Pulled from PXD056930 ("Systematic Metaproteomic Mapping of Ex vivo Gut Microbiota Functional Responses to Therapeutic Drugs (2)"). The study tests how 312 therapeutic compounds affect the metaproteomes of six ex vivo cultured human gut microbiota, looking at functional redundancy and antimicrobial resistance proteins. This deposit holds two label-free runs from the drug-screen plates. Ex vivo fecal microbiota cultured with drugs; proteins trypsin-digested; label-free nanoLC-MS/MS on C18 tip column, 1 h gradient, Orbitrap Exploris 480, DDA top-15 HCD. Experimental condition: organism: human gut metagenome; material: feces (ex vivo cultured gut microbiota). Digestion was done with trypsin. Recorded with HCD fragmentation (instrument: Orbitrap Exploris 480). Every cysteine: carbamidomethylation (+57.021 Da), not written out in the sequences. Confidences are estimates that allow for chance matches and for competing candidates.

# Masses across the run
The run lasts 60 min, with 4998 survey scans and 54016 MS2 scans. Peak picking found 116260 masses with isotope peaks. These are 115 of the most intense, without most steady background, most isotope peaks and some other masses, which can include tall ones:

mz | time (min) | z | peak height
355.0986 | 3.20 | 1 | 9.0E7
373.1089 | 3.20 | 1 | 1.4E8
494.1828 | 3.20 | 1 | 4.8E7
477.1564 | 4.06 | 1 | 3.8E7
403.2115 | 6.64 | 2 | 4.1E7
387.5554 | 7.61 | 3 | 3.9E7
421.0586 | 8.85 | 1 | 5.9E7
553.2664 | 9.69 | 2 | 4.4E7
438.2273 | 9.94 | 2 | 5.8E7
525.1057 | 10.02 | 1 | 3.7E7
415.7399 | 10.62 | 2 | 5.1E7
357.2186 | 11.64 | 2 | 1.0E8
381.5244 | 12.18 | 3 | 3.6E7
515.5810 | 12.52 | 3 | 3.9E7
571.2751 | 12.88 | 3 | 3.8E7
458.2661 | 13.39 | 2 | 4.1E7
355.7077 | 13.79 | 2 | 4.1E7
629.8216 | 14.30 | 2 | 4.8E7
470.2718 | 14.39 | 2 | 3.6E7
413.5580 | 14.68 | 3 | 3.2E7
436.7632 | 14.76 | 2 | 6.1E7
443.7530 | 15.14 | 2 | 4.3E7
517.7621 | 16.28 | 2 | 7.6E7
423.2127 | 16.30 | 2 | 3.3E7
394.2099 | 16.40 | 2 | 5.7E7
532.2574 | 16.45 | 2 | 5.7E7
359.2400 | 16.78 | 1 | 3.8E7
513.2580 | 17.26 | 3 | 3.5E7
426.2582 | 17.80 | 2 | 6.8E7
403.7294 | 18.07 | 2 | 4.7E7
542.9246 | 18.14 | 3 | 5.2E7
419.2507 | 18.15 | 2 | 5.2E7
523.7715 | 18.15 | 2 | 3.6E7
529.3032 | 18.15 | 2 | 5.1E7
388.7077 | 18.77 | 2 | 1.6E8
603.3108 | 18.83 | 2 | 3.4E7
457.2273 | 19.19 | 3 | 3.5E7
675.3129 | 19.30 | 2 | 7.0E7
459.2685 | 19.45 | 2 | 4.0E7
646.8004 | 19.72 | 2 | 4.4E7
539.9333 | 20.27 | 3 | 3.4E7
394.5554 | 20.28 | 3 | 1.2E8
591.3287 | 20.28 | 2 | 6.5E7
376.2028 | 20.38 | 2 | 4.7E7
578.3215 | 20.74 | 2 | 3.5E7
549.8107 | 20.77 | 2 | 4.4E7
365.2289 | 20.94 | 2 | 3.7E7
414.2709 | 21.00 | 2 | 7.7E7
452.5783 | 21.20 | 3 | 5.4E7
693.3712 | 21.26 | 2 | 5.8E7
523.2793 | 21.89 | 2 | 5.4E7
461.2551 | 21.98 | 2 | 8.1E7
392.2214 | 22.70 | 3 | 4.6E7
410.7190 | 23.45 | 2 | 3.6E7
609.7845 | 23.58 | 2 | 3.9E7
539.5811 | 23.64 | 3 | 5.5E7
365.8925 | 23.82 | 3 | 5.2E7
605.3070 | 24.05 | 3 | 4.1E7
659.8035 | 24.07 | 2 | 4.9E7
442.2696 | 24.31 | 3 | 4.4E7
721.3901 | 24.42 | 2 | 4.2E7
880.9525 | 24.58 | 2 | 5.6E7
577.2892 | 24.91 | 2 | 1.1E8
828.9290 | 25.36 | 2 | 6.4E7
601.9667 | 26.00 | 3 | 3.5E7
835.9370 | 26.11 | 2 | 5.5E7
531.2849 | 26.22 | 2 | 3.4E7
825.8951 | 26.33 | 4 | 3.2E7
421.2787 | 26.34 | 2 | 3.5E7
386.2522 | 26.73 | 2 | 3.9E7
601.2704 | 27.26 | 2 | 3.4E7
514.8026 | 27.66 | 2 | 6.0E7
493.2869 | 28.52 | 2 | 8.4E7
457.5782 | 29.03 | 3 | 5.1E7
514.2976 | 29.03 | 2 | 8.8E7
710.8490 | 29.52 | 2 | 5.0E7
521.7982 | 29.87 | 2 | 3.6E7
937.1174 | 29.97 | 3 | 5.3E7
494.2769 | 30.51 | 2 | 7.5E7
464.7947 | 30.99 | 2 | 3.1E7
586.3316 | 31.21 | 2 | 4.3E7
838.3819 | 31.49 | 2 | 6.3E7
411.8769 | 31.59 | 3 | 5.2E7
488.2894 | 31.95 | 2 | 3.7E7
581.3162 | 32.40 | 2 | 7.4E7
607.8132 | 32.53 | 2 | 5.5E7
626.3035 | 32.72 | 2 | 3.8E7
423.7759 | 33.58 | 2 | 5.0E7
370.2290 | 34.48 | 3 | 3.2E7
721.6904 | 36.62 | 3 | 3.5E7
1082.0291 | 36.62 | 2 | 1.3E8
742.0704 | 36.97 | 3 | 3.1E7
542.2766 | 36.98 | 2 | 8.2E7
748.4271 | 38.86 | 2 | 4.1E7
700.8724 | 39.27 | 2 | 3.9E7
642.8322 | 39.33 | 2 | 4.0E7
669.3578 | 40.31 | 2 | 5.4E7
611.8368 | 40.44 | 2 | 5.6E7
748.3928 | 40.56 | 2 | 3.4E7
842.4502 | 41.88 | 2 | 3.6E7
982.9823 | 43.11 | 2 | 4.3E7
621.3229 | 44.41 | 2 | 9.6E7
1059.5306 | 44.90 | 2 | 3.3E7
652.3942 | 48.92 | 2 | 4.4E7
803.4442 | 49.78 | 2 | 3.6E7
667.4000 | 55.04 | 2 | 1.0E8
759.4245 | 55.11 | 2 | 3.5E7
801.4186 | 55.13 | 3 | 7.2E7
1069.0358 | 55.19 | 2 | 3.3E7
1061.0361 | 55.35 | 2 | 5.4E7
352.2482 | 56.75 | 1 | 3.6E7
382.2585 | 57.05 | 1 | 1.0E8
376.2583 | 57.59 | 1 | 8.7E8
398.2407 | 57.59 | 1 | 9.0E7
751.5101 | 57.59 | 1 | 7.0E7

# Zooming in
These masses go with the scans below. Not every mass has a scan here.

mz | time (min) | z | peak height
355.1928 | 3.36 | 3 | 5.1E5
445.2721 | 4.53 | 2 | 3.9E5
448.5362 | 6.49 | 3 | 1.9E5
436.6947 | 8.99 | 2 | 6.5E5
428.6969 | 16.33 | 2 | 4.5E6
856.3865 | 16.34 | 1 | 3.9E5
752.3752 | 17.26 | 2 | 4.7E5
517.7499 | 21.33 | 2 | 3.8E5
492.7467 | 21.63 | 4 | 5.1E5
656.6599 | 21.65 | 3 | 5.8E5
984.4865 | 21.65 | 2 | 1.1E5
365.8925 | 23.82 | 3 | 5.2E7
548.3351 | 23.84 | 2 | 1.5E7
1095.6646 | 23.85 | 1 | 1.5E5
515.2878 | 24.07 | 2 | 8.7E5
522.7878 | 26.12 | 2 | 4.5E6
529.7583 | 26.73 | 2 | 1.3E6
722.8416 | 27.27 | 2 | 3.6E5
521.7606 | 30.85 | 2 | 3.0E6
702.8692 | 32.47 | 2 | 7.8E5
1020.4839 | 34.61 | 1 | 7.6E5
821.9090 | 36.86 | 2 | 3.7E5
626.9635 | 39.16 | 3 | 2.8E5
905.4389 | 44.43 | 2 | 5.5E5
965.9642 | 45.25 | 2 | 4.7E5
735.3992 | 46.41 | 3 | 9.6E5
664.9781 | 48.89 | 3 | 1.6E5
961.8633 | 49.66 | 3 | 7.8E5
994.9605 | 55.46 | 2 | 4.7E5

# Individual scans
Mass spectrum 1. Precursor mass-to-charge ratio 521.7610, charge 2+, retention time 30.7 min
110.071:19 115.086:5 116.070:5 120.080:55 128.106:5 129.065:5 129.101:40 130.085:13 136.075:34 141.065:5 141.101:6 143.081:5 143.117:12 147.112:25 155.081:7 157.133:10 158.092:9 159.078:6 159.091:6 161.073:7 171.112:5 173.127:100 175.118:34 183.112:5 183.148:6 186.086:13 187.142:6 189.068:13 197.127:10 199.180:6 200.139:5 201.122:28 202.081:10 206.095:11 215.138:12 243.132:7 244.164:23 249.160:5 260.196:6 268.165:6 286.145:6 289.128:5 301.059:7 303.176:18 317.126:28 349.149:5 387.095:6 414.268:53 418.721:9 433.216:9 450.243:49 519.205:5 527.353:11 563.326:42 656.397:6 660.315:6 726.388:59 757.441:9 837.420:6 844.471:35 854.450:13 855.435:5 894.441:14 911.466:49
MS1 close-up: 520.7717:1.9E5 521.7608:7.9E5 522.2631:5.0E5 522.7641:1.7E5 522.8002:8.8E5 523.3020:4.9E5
Best hit: MGQYIFGAR
Conf.: 0.99
Peak annotations:
175.118  y1+
303.176  y3+
450.243  y4+
563.326  y5+
726.388  y6+
854.450  y7+
911.466  y8+
189.068  b2+
317.126  b3+
158.092  y1-NH3+
433.216  y4-NH3+
837.420  y7-NH3+
894.441  y8-NH3+
161.073  a2+
289.128  a3+
129.065  int GA
186.086  int GQ
349.149  int GQY
120.080  imm(F)
136.075  imm(Y)

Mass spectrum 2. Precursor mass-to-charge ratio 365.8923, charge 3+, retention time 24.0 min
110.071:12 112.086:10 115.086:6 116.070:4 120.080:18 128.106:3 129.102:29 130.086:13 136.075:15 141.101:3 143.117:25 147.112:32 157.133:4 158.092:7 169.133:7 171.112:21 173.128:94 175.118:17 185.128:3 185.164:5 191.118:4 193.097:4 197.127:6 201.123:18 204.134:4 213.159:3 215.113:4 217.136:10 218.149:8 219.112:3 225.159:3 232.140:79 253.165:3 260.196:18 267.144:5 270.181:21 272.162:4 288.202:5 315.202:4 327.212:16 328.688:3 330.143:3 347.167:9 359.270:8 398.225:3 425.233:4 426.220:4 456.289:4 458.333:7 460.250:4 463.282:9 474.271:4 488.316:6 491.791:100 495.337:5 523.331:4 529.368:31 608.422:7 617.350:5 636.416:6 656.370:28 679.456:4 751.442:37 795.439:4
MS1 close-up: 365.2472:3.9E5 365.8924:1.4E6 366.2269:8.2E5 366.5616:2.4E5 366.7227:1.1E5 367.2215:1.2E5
Best hit: IGIRPVIDGR
Conf.: 0.99
Peak annotations:
175.118  y1+
232.140  y2+
347.167  y3+
460.250  y4+
656.370  y6+
328.688  y6++
463.282  y8++
491.791  y9++
171.112  b2+
636.416  b6+
158.092  y1-NH3+
215.113  y2-NH3+
330.143  y3-NH3+
795.439  y7-NH3+
398.225  y7-NH3++
143.117  a2+
608.422  a6+
327.212  int GIR
112.086  imm(R-NH3)

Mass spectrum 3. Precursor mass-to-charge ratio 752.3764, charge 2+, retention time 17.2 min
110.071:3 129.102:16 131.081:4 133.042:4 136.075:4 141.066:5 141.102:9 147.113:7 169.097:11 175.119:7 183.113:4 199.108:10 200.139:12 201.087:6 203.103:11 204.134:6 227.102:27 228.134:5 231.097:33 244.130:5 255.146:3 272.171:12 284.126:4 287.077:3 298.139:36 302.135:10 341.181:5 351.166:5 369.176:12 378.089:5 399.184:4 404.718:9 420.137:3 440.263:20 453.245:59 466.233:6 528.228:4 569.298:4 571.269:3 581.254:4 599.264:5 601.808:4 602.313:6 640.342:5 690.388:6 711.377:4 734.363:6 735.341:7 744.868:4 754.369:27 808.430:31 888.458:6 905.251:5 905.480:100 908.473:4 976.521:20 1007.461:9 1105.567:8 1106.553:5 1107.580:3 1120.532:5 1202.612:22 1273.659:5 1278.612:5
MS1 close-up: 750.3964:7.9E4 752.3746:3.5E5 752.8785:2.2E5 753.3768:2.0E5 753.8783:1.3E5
Best hit: TEAPEAPPAAEPAPR
Conf.: 0.99
Peak annotations:
175.119  y1+
272.171  y2+
440.263  y4+
569.298  y5+
640.342  y6+
711.377  y7+
808.430  y8+
404.718  y8++
905.480  y9+
453.245  y9++
976.521  y10+
1105.567  y11+
1202.612  y12+
601.808  y12++
1273.659  y13+
231.097  b2+
302.135  b3+
399.184  b4+
528.228  b5+
599.264  b6+
255.146  y2-NH3+
888.458  y9-NH3+
284.126  b3-H2O+
581.254  b6-H2O+
203.103  a2+
571.269  a6+
141.102  int AP-CO
169.097  int AP
199.108  int PE-CO
201.087  int EA
227.102  int PE
298.139  int EAP
369.176  int APEA

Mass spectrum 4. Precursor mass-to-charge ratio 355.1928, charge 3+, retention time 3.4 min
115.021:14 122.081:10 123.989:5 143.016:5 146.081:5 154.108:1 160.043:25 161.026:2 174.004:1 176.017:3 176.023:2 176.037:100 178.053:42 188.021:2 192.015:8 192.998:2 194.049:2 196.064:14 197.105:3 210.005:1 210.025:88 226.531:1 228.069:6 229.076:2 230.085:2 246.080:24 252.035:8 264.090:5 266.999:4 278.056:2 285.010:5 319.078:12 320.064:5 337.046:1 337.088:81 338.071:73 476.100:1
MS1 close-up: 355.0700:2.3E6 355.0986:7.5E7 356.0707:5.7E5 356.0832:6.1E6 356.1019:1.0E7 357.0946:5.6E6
Best hit: not identified

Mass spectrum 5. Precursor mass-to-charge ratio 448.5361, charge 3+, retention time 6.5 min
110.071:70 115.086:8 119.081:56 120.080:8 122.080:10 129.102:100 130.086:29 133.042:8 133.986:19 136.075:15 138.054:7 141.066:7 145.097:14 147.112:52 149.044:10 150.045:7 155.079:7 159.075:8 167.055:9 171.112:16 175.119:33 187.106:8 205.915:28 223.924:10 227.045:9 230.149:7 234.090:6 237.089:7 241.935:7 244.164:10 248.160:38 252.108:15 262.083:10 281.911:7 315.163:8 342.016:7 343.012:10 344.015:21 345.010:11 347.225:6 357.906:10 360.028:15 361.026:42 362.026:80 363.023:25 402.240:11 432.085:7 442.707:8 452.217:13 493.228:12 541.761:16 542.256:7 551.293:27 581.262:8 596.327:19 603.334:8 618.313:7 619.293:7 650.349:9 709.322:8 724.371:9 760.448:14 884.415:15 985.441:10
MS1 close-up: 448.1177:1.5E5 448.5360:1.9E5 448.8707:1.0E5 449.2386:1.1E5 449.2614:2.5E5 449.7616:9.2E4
Best hit: TCPTCQGHGAVR
Conf.: 0.99
Peak annotations:
175.119  y1+
402.240  y4+
596.327  y6+
724.371  y7+
884.415  y8+
442.707  y8++
985.441  y9+
493.228  y9++
541.761  y10++
262.083  b2+
234.090  a2+
110.071  imm(H)
133.042  imm(C(cam))

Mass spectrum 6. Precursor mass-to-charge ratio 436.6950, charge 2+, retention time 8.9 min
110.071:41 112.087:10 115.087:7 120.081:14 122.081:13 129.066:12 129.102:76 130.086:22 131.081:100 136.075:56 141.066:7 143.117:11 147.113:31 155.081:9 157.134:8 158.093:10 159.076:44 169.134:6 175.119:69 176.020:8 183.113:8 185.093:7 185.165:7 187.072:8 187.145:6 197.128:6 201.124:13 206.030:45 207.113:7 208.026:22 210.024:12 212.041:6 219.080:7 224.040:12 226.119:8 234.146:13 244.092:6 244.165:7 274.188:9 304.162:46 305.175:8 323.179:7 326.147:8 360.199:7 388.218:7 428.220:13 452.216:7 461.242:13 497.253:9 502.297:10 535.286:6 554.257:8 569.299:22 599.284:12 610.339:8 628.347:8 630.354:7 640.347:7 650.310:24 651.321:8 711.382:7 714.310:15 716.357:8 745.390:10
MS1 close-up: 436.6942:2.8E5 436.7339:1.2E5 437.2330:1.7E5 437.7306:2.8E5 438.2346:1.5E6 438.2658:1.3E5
Best hit: SADFM[Oxidation]ASK
Conf.: 0.99
Peak annotations:
147.113  y1+
234.146  y2+
452.216  y4+
599.284  y5+
714.310  y6+
159.076  b2+
129.102  y1-H2O+
130.086  y1-NH3+
388.218  y4-CH4SO+
535.286  y5-CH4SO+
650.310  y6-CH4SO+
141.066  b2-H2O+
131.081  a2+
120.081  imm(F)

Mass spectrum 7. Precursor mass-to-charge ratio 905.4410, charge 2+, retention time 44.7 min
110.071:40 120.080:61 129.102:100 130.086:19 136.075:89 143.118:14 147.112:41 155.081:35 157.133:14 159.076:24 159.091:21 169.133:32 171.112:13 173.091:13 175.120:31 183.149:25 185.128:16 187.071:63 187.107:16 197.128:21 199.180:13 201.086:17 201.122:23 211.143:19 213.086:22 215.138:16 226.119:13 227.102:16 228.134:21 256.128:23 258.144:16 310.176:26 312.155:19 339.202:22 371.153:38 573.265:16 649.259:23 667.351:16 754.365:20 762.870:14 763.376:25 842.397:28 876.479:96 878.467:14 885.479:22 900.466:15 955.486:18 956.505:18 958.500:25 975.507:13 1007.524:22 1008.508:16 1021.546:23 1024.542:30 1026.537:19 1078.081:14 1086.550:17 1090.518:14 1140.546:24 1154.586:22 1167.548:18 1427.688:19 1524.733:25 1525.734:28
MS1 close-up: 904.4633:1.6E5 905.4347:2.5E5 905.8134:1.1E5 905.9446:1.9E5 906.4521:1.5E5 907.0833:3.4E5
Best hit: DAVPGTDFMPLQVEYK
Conf.: 0.99
Peak annotations:
147.112  y1+
310.176  y2+
876.479  y7+
1007.524  y8+
1154.586  y9+
1427.688  y12+
1524.733  y13+
762.870  y13++
187.071  b2+
129.102  y1-H2O+
130.086  y1-NH3+
159.076  a2+
258.144  a3+
256.128  int PGT
339.202  int PLQ
371.153  int PGTD
649.259  int PGTDFM
120.080  imm(F)
136.075  imm(Y)
763.376  y13++ iso1
1525.734  y13+ iso1

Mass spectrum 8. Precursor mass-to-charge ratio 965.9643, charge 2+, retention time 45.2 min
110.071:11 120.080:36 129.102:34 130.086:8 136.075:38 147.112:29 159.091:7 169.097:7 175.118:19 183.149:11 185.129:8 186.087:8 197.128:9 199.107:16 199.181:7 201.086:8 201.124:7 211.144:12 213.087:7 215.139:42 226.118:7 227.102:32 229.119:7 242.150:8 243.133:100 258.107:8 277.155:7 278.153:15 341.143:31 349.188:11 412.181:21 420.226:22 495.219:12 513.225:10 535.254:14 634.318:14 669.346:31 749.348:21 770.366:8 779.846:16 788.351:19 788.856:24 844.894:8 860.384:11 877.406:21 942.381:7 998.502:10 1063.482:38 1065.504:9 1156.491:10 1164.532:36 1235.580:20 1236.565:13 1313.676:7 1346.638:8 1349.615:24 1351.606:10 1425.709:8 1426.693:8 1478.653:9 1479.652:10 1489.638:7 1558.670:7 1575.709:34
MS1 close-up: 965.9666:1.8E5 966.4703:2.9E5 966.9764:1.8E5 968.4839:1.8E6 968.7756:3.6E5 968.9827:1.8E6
Best hit: LELPENATWQDVDAAMK
Conf.: 0.99
Peak annotations:
147.112  y1+
278.153  y2+
349.188  y3+
420.226  y4+
535.254  y5+
634.318  y6+
749.348  y7+
877.406  y8+
1063.482  y9+
1164.532  y10+
1235.580  y11+
1349.615  y12+
1478.653  y13+
1575.709  y14+
788.351  y14++
844.894  y15++
243.133  b2+
129.102  y1-H2O+
130.086  y1-NH3+
860.384  y8-NH3+
1558.670  y14-NH3+
779.846  y14-NH3++
215.139  a2+
183.149  int LP-CO
186.087  int NA
199.107  int PE-CO
211.144  int LP
227.102  int PE
258.107  int DAA
341.143  int PEN
412.181  int PENA
513.225  int PENAT
159.091  imm(W)
788.856  y14++ iso1
1479.652  y13+ iso1

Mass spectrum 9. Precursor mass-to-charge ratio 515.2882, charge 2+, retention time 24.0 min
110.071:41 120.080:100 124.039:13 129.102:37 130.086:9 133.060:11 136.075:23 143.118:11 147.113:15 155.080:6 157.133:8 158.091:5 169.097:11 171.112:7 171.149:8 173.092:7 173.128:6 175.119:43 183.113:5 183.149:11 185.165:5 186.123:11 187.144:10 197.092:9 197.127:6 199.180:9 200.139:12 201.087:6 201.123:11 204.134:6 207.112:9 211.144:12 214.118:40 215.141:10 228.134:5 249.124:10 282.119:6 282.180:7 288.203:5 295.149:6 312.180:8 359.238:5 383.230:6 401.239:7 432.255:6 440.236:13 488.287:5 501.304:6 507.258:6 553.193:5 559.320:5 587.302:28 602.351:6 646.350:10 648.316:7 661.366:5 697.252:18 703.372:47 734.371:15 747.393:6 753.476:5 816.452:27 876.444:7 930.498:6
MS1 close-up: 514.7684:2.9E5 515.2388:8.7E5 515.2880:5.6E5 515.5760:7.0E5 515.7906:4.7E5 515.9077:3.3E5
Best hit: VNIGSAEALR
Conf.: 0.99
Peak annotations:
175.119  y1+
288.203  y2+
359.238  y3+
488.287  y4+
559.320  y5+
646.350  y6+
703.372  y7+
816.452  y8+
930.498  y9+
214.118  b2+
158.091  y1-NH3+
197.092  b2-NH3+
186.123  a2+
Probable co-eluting peptide: GSHENGDIFFQHR (3+), giving b3+ 282.119, y2+ 312.180, y3+ 440.236, y4+ 587.302, b7+ 697.252, y5+ 734.371

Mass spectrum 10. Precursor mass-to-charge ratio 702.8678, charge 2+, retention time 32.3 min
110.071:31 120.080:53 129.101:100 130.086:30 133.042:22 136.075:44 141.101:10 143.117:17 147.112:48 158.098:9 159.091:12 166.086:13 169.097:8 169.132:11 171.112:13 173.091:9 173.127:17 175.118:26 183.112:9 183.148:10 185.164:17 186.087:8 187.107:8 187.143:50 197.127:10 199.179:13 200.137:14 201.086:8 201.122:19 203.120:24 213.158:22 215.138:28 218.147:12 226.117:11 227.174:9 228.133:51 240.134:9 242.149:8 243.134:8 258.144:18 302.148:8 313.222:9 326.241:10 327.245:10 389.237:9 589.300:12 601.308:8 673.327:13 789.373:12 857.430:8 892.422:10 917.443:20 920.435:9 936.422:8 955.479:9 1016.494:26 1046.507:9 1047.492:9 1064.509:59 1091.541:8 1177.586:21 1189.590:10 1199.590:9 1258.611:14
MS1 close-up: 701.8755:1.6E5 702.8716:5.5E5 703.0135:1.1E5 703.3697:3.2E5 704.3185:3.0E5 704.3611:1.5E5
Best hit: GGLIFCRPDLEK
Conf.: 0.90
Peak annotations:
147.112  y1+
389.237  y3+
601.308  y5+
917.443  y7+
1064.509  y8+
1177.586  y9+
589.300  y9++
228.133  b3+
1016.494  b9+
1258.611  b11+
129.101  y1-H2O+
130.086  y1-NH3+
258.144  y2-H2O+
1046.507  y8-H2O+
1047.492  y8-NH3+
200.137  a3+
120.080  imm(F)
133.042  imm(C(cam))

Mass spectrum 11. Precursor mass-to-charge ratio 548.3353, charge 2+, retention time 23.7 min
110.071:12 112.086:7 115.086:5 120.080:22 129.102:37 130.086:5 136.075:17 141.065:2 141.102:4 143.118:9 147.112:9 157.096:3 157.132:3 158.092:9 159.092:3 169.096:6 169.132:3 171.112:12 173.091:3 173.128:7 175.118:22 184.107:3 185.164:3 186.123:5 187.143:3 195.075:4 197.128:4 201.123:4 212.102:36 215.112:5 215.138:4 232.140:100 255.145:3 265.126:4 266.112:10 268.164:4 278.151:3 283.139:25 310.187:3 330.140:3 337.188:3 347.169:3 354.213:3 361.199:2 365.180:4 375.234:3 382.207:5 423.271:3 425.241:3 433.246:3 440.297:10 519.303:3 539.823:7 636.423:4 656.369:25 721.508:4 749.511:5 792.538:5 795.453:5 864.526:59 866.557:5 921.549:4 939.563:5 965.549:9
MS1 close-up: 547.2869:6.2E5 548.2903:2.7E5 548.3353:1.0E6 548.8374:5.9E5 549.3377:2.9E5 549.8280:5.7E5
The same neutral mass as scan 2, at another charge and at about the same time. The peaks in common include scan 2's b2+, b6+, y1+, y2+, y3+ and y6+.
Best hit: IGIRPVIDGR
Conf.: 0.99
Peak annotations:
175.118  y1+
232.140  y2+
347.169  y3+
656.369  y6+
171.112  b2+
440.297  b4+
636.423  b6+
864.526  b8+
921.549  b9+
158.092  y1-NH3+
215.112  y2-NH3+
330.140  y3-NH3+
965.549  y9-NH3+
423.271  b4-NH3+
143.118  a2+
539.823  precursor-NH3++
169.132  int PV-CO
197.128  int PV
425.241  int PVID
112.086  imm(R-NH3)

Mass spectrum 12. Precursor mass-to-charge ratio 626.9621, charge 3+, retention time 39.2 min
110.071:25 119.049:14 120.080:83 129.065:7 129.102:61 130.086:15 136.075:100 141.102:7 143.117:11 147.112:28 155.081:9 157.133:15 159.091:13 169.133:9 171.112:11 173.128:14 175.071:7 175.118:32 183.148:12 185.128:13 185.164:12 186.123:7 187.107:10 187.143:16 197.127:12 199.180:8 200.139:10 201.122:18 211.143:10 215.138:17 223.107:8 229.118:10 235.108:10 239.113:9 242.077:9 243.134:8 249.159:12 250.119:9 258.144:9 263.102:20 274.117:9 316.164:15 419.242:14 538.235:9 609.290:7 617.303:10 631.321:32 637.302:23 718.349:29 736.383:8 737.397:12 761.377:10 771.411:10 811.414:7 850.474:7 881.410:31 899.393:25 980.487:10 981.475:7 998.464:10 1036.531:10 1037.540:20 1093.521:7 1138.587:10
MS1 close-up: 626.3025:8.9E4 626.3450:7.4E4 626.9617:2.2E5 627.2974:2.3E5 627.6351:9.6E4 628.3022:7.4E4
Best hit: THNQGVFDVYSPDMLR
Conf.: 0.99
Peak annotations:
175.118  y1+
419.242  y3+
631.321  y5+
316.164  y5++
718.349  y6+
881.410  y7+
980.487  y8+
239.113  b2+
538.235  b5+
637.302  b6+
899.393  b8+
998.464  b9+
235.108  int FD-CO
263.102  int FD
110.071  imm(H)
120.080  imm(F)
136.075  imm(Y)

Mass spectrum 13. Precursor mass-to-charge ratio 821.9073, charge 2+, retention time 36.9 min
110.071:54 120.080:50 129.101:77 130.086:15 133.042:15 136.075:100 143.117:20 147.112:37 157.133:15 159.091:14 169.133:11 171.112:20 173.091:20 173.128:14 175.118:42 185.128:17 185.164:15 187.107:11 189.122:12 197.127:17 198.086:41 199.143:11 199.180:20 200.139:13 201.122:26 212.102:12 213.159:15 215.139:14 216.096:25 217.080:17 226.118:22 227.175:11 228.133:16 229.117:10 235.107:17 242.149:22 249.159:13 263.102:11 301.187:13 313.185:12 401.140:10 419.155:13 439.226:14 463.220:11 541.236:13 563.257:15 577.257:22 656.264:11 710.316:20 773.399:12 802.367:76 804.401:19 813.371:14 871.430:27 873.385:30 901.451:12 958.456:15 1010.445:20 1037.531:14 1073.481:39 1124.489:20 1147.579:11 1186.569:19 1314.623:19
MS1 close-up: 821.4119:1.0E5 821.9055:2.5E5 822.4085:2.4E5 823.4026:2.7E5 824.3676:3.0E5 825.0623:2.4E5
Best hit: GSALGALN[Deamidated]GVPQWEDK
Conf.: 0.99
Peak annotations:
147.112  y1+
577.257  y4+
802.367  y6+
958.456  y8+
1073.481  y9+
1186.569  y10+
1314.623  y12+
216.096  b3+
129.101  y1-H2O+
130.086  y1-NH3+
198.086  b3-H2O+
439.226  b6-H2O+
242.149  int ALG
313.185  int ALGA
541.236  int PQWE
656.264  int PQWED
159.091  imm(W)

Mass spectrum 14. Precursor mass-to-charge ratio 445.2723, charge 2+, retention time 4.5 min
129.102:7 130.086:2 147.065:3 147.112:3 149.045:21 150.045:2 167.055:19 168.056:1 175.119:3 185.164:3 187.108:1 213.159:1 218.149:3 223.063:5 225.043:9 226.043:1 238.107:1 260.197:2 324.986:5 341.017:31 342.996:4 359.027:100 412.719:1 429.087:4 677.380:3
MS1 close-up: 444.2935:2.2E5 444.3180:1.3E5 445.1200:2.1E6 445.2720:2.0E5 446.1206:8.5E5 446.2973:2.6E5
Best hit: IVTAETKK
Conf.: 0.15
Also possible: LVTQSTLK (prob. 0.15)
More than one peptide fits the precursor and some of the fragments.
Peak annotations, assuming the first:
147.112  y1+
677.380  y6+
213.159  b2+
129.102  y1-H2O+
130.086  y1-NH3+
185.164  a2+

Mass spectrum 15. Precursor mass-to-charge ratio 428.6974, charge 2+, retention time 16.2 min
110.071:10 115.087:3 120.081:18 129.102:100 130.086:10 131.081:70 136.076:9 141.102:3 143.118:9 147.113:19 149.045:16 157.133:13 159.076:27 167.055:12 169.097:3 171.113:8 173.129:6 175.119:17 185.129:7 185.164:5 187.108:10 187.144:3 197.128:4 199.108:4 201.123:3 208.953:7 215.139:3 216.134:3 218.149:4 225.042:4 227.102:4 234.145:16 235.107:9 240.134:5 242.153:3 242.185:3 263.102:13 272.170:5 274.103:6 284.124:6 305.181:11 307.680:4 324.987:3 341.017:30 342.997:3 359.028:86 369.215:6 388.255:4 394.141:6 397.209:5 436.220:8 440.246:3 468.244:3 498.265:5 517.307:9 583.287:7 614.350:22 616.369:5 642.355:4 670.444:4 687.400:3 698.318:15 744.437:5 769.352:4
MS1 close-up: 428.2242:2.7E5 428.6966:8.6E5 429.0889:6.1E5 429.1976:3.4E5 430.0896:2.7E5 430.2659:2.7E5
Relative to scan 6, this peptide measures about 16.00 Da lighter. The peaks in common include scan 6's b2+, y1+ and y2+. Shifted by that mass: that scan's y4+ to 436.220, y5+ to 583.287, y6+ to 698.318.
Best hit: SADFMASK
Conf.: 0.99
Peak annotations:
147.113  y1+
234.145  y2+
305.181  y3+
436.220  y4+
583.287  y5+
698.318  y6+
769.352  y7+
159.076  b2+
274.103  b3+
129.102  y1-H2O+
130.086  y1-NH3+
216.134  y2-H2O+
131.081  a2+
394.141  int DFM
120.081  imm(F)

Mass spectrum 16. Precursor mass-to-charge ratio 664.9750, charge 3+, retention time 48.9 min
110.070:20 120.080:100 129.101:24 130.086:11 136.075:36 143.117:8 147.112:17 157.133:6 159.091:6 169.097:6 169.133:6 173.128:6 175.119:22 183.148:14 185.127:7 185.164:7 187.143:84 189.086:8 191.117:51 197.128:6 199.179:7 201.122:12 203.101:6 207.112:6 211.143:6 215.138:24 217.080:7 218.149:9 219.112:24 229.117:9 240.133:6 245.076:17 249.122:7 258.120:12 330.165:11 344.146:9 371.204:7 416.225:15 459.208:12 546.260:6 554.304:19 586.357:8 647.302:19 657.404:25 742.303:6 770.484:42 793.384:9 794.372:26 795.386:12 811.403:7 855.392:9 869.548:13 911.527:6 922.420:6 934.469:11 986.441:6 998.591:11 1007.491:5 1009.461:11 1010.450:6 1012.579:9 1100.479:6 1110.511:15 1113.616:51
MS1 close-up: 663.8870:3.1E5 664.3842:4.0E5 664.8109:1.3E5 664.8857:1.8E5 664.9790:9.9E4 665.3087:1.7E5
Best hit: LDGHFGDLMNVFTQNER
Conf.: 0.90
Peak annotations:
175.119  y1+
546.260  y4+
647.302  y5+
794.372  y6+
1007.491  y8+
229.117  b2+
742.303  b7+
855.392  b8+
986.441  b9+
1100.479  b10+
203.101  b4-H2O++
201.122  a2+
110.070  imm(H)
120.080  imm(F)
Probable co-eluting peptide: TIDEVIAQALVR (2+), giving b2+ 215.138, b3+ 330.165, b4+ 459.208, y6+ 657.404, y7+ 770.484, y8+ 869.548, y9+ 998.591, y10+ 1113.616

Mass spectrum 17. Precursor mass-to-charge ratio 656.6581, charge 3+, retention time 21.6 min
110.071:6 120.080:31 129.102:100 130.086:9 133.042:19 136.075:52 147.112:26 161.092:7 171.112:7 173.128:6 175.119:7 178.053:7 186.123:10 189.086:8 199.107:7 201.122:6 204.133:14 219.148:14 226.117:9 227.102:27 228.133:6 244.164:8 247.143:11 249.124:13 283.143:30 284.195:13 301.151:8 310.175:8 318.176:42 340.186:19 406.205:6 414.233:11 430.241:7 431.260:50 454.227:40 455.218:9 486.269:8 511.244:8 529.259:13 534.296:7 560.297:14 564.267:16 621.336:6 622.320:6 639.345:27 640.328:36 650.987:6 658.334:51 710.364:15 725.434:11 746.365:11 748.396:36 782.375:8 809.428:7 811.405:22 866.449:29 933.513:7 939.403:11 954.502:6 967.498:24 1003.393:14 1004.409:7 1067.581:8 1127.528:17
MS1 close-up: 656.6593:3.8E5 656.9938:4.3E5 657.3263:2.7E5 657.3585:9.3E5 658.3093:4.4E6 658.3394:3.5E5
Best hit: EFKVECNQGKPQVNYK
Conf.: 0.90
Peak annotations:
147.112  y1+
310.175  y2+
748.396  y6+
933.513  y8+
782.375  y13++
129.102  y1-H2O+
130.086  y1-NH3+
406.205  y3-H2O+
486.269  b4-H2O+
249.124  a2+
650.987  precursor-NH3+++
120.080  imm(F)
133.042  imm(C(cam))
136.075  imm(Y)

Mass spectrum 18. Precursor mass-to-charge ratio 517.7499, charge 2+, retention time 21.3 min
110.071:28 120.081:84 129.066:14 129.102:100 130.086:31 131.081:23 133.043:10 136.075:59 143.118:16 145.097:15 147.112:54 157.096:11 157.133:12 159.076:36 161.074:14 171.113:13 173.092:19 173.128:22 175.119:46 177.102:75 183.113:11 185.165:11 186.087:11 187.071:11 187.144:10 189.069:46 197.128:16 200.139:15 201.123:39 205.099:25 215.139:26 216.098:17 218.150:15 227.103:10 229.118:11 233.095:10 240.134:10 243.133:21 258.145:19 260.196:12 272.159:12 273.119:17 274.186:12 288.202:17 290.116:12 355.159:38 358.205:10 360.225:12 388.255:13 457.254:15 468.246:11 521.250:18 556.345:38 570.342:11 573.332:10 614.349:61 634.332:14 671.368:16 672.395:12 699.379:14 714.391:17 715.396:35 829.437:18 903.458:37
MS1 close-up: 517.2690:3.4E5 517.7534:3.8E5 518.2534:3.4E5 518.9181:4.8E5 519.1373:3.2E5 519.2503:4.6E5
Best hit: MGMTPEQIK
Conf.: 0.90
Peak annotations:
147.112  y1+
260.196  y2+
388.255  y3+
614.349  y5+
715.396  y6+
358.205  y6++
903.458  y8+
189.069  b2+
129.102  y1-H2O+
130.086  y1-NH3+
161.074  a2+
290.116  int GMT
355.159  int PEQ
468.246  int PEQI

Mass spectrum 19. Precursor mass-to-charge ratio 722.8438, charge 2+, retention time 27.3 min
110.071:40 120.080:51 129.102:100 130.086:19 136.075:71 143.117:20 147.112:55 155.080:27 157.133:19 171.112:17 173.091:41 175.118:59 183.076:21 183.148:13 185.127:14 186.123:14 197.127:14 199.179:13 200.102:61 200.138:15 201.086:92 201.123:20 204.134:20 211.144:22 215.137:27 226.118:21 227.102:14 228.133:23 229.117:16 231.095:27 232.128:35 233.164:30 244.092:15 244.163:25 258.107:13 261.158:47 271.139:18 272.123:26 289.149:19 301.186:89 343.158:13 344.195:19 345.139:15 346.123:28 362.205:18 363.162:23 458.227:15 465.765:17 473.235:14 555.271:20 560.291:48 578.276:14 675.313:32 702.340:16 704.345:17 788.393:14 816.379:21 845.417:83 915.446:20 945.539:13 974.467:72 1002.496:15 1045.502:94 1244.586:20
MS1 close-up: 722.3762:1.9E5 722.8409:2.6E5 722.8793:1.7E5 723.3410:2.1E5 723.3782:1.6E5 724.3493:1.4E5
Best hit: AEAQAEGLDAQWR
Conf.: 0.99
Peak annotations:
175.118  y1+
560.291  y4+
675.313  y5+
788.393  y6+
845.417  y7+
974.467  y8+
1045.502  y9+
1244.586  y11+
201.086  b2+
272.123  b3+
578.276  y10-H2O++
183.076  b2-H2O+
173.091  a2+
258.107  int AEG
271.139  int AQA

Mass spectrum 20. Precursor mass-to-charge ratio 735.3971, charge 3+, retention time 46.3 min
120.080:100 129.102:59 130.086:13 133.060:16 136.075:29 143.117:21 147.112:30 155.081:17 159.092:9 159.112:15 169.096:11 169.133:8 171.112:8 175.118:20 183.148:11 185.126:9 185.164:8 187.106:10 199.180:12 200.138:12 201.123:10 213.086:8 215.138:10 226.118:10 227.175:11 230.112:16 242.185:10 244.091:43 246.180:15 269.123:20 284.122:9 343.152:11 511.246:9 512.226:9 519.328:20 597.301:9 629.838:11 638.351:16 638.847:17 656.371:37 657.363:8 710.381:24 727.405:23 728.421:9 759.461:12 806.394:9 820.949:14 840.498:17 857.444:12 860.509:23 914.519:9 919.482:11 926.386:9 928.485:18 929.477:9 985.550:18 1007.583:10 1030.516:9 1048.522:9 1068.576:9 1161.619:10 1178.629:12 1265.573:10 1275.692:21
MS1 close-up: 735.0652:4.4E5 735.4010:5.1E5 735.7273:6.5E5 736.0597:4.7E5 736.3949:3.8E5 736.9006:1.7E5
Best hit: AKNPDAIFAPGNFTESALLVK selected as M+1
Conf.: 0.99
Peak annotations:
147.112  y1+
246.180  y2+
759.461  y7+
860.509  y8+
1007.583  y9+
1178.629  y11+
1275.692  y12+
638.351  y12++
200.138  b2+
597.301  b6+
710.381  b7+
857.444  b8+
928.485  b9+
129.102  y1-H2O+
130.086  y1-NH3+
1161.619  y11-NH3+
629.838  y12-NH3++
226.118  int APG
269.123  int PGN
284.122  int PDA
120.080  imm(F)
638.847  y12++ iso1

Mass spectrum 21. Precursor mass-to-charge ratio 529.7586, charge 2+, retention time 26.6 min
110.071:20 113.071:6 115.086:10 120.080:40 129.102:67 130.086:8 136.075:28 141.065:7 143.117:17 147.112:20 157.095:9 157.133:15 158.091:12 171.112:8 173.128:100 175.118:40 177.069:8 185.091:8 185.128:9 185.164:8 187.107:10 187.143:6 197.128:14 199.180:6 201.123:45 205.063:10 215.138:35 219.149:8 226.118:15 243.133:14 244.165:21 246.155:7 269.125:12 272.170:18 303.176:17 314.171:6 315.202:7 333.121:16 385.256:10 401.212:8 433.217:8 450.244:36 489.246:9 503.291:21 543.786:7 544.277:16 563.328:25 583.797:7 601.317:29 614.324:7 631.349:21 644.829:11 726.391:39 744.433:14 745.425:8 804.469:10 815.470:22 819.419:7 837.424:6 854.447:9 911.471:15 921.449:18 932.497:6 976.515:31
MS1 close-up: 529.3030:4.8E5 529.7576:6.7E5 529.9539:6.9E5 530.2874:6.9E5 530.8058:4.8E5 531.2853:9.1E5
Against scan 1, the neutral mass is about 16.00 Da heavier. The peaks in common include scan 1's y1+, y3+, y4+, y5+, y6+, y7+ and y8+. Moved by the same mass: scan 1's b2+ to 205.063, b3+ to 333.121.
Best hit: M[Oxidation]GQYIFGAR
Conf.: 0.99
Peak annotations:
175.118  y1+
246.155  y2+
303.176  y3+
450.244  y4+
563.328  y5+
726.391  y6+
854.447  y7+
911.471  y8+
205.063  b2+
333.121  b3+
158.091  y1-NH3+
433.217  y4-NH3+
837.424  y7-NH3+
141.065  b2-CH4SO+
269.125  b3-CH4SO+
177.069  a2+
120.080  imm(F)
136.075  imm(Y)

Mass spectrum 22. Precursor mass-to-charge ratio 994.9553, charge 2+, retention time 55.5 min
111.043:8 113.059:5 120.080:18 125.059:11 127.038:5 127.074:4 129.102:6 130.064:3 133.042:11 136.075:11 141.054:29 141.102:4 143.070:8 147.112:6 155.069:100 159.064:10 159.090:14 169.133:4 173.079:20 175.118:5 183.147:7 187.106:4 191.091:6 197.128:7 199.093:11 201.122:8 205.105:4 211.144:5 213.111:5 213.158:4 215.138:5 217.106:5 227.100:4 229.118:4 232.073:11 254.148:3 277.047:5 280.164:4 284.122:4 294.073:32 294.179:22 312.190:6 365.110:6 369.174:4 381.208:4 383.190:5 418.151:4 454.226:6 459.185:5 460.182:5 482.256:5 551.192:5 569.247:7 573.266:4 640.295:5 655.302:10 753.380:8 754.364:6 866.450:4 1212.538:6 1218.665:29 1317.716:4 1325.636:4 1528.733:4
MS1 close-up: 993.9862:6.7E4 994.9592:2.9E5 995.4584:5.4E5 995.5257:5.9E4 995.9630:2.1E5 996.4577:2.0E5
Best hit: ELGCIPADVADALIWACD
Conf.: 0.90
Peak annotations:
294.073  y2+
365.110  y3+
551.192  y4+
460.182  b4+
573.266  b5+
1212.538  b12+
1325.636  b13+
215.138  a2+
133.042  imm(C(cam))
159.090  imm(W)

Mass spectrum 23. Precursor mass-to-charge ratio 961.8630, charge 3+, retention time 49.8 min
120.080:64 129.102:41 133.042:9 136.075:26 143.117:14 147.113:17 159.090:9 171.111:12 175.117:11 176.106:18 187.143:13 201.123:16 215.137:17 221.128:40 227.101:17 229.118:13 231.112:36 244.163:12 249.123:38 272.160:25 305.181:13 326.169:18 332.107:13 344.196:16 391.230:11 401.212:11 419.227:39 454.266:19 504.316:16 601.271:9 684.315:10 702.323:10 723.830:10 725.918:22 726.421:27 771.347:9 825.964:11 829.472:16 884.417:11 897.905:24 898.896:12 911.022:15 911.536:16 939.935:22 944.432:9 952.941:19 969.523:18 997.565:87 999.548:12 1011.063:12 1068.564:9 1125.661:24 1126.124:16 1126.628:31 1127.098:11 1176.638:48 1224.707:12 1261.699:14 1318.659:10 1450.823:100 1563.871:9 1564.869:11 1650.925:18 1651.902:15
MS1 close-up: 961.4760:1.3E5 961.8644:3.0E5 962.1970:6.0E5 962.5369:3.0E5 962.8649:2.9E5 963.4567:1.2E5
Best hit: FTLGITDDVTGLSLPEVKPAPITAAAGTK
Conf.: 0.99
Peak annotations:
147.113  y1+
305.181  y3+
829.472  y9+
997.565  y11+
1125.661  y12+
1224.707  y13+
1450.823  y15+
725.918  y15++
1650.925  y17+
825.964  y17++
911.022  y19++
1126.124  y23++
1176.638  y24++
1261.699  y26++
249.123  b2+
419.227  b4+
129.102  y1-H2O+
231.112  b2-H2O+
344.196  b3-H2O+
401.212  b4-H2O+
221.128  a2+
391.230  a4+
143.117  int LG-CO
171.111  int LG
187.143  int TL-CO
201.123  int VT
215.137  int TL
227.101  int PE
229.118  int EV
272.160  int TLG
326.169  int PEV
332.107  int TDD
454.266  int PEVK
120.080  imm(F)
726.421  y15++ iso1
1126.628  y23++ iso1

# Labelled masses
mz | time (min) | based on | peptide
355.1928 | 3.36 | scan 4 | not assigned
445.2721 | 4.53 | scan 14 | IVTAETKK (only a guess)
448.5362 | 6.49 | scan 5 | TCPTCQGHGAVR
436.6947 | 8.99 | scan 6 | SADFM[Oxidation]ASK
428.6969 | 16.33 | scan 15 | SADFMASK
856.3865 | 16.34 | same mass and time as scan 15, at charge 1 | SADFMASK
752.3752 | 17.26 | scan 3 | TEAPEAPPAAEPAPR
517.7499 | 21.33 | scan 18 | MGMTPEQIK
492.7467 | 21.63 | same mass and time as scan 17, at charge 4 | EFKVECNQGKPQVNYK
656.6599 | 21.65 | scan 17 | EFKVECNQGKPQVNYK
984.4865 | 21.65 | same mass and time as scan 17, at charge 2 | EFKVECNQGKPQVNYK
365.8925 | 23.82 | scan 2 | IGIRPVIDGR
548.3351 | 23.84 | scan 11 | IGIRPVIDGR
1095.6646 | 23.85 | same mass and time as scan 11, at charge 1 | IGIRPVIDGR
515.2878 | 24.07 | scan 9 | VNIGSAEALR
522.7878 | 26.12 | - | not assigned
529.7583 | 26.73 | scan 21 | M[Oxidation]GQYIFGAR
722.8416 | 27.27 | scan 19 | AEAQAEGLDAQWR
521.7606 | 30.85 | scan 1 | MGQYIFGAR
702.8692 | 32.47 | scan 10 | GGLIFCRPDLEK
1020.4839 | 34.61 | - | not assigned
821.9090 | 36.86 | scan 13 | GSALGALN[Deamidated]GVPQWEDK
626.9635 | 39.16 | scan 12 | THNQGVFDVYSPDMLR
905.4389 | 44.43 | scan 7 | DAVPGTDFMPLQVEYK
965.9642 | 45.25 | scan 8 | LELPENATWQDVDAAMK
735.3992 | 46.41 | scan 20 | AKNPDAIFAPGNFTESALLVK selected as M+1
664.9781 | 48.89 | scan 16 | LDGHFGDLMNVFTQNER
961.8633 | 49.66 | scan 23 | FTLGITDDVTGLSLPEVKPAPITAAAGTK
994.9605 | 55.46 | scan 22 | ELGCIPADVADALIWACD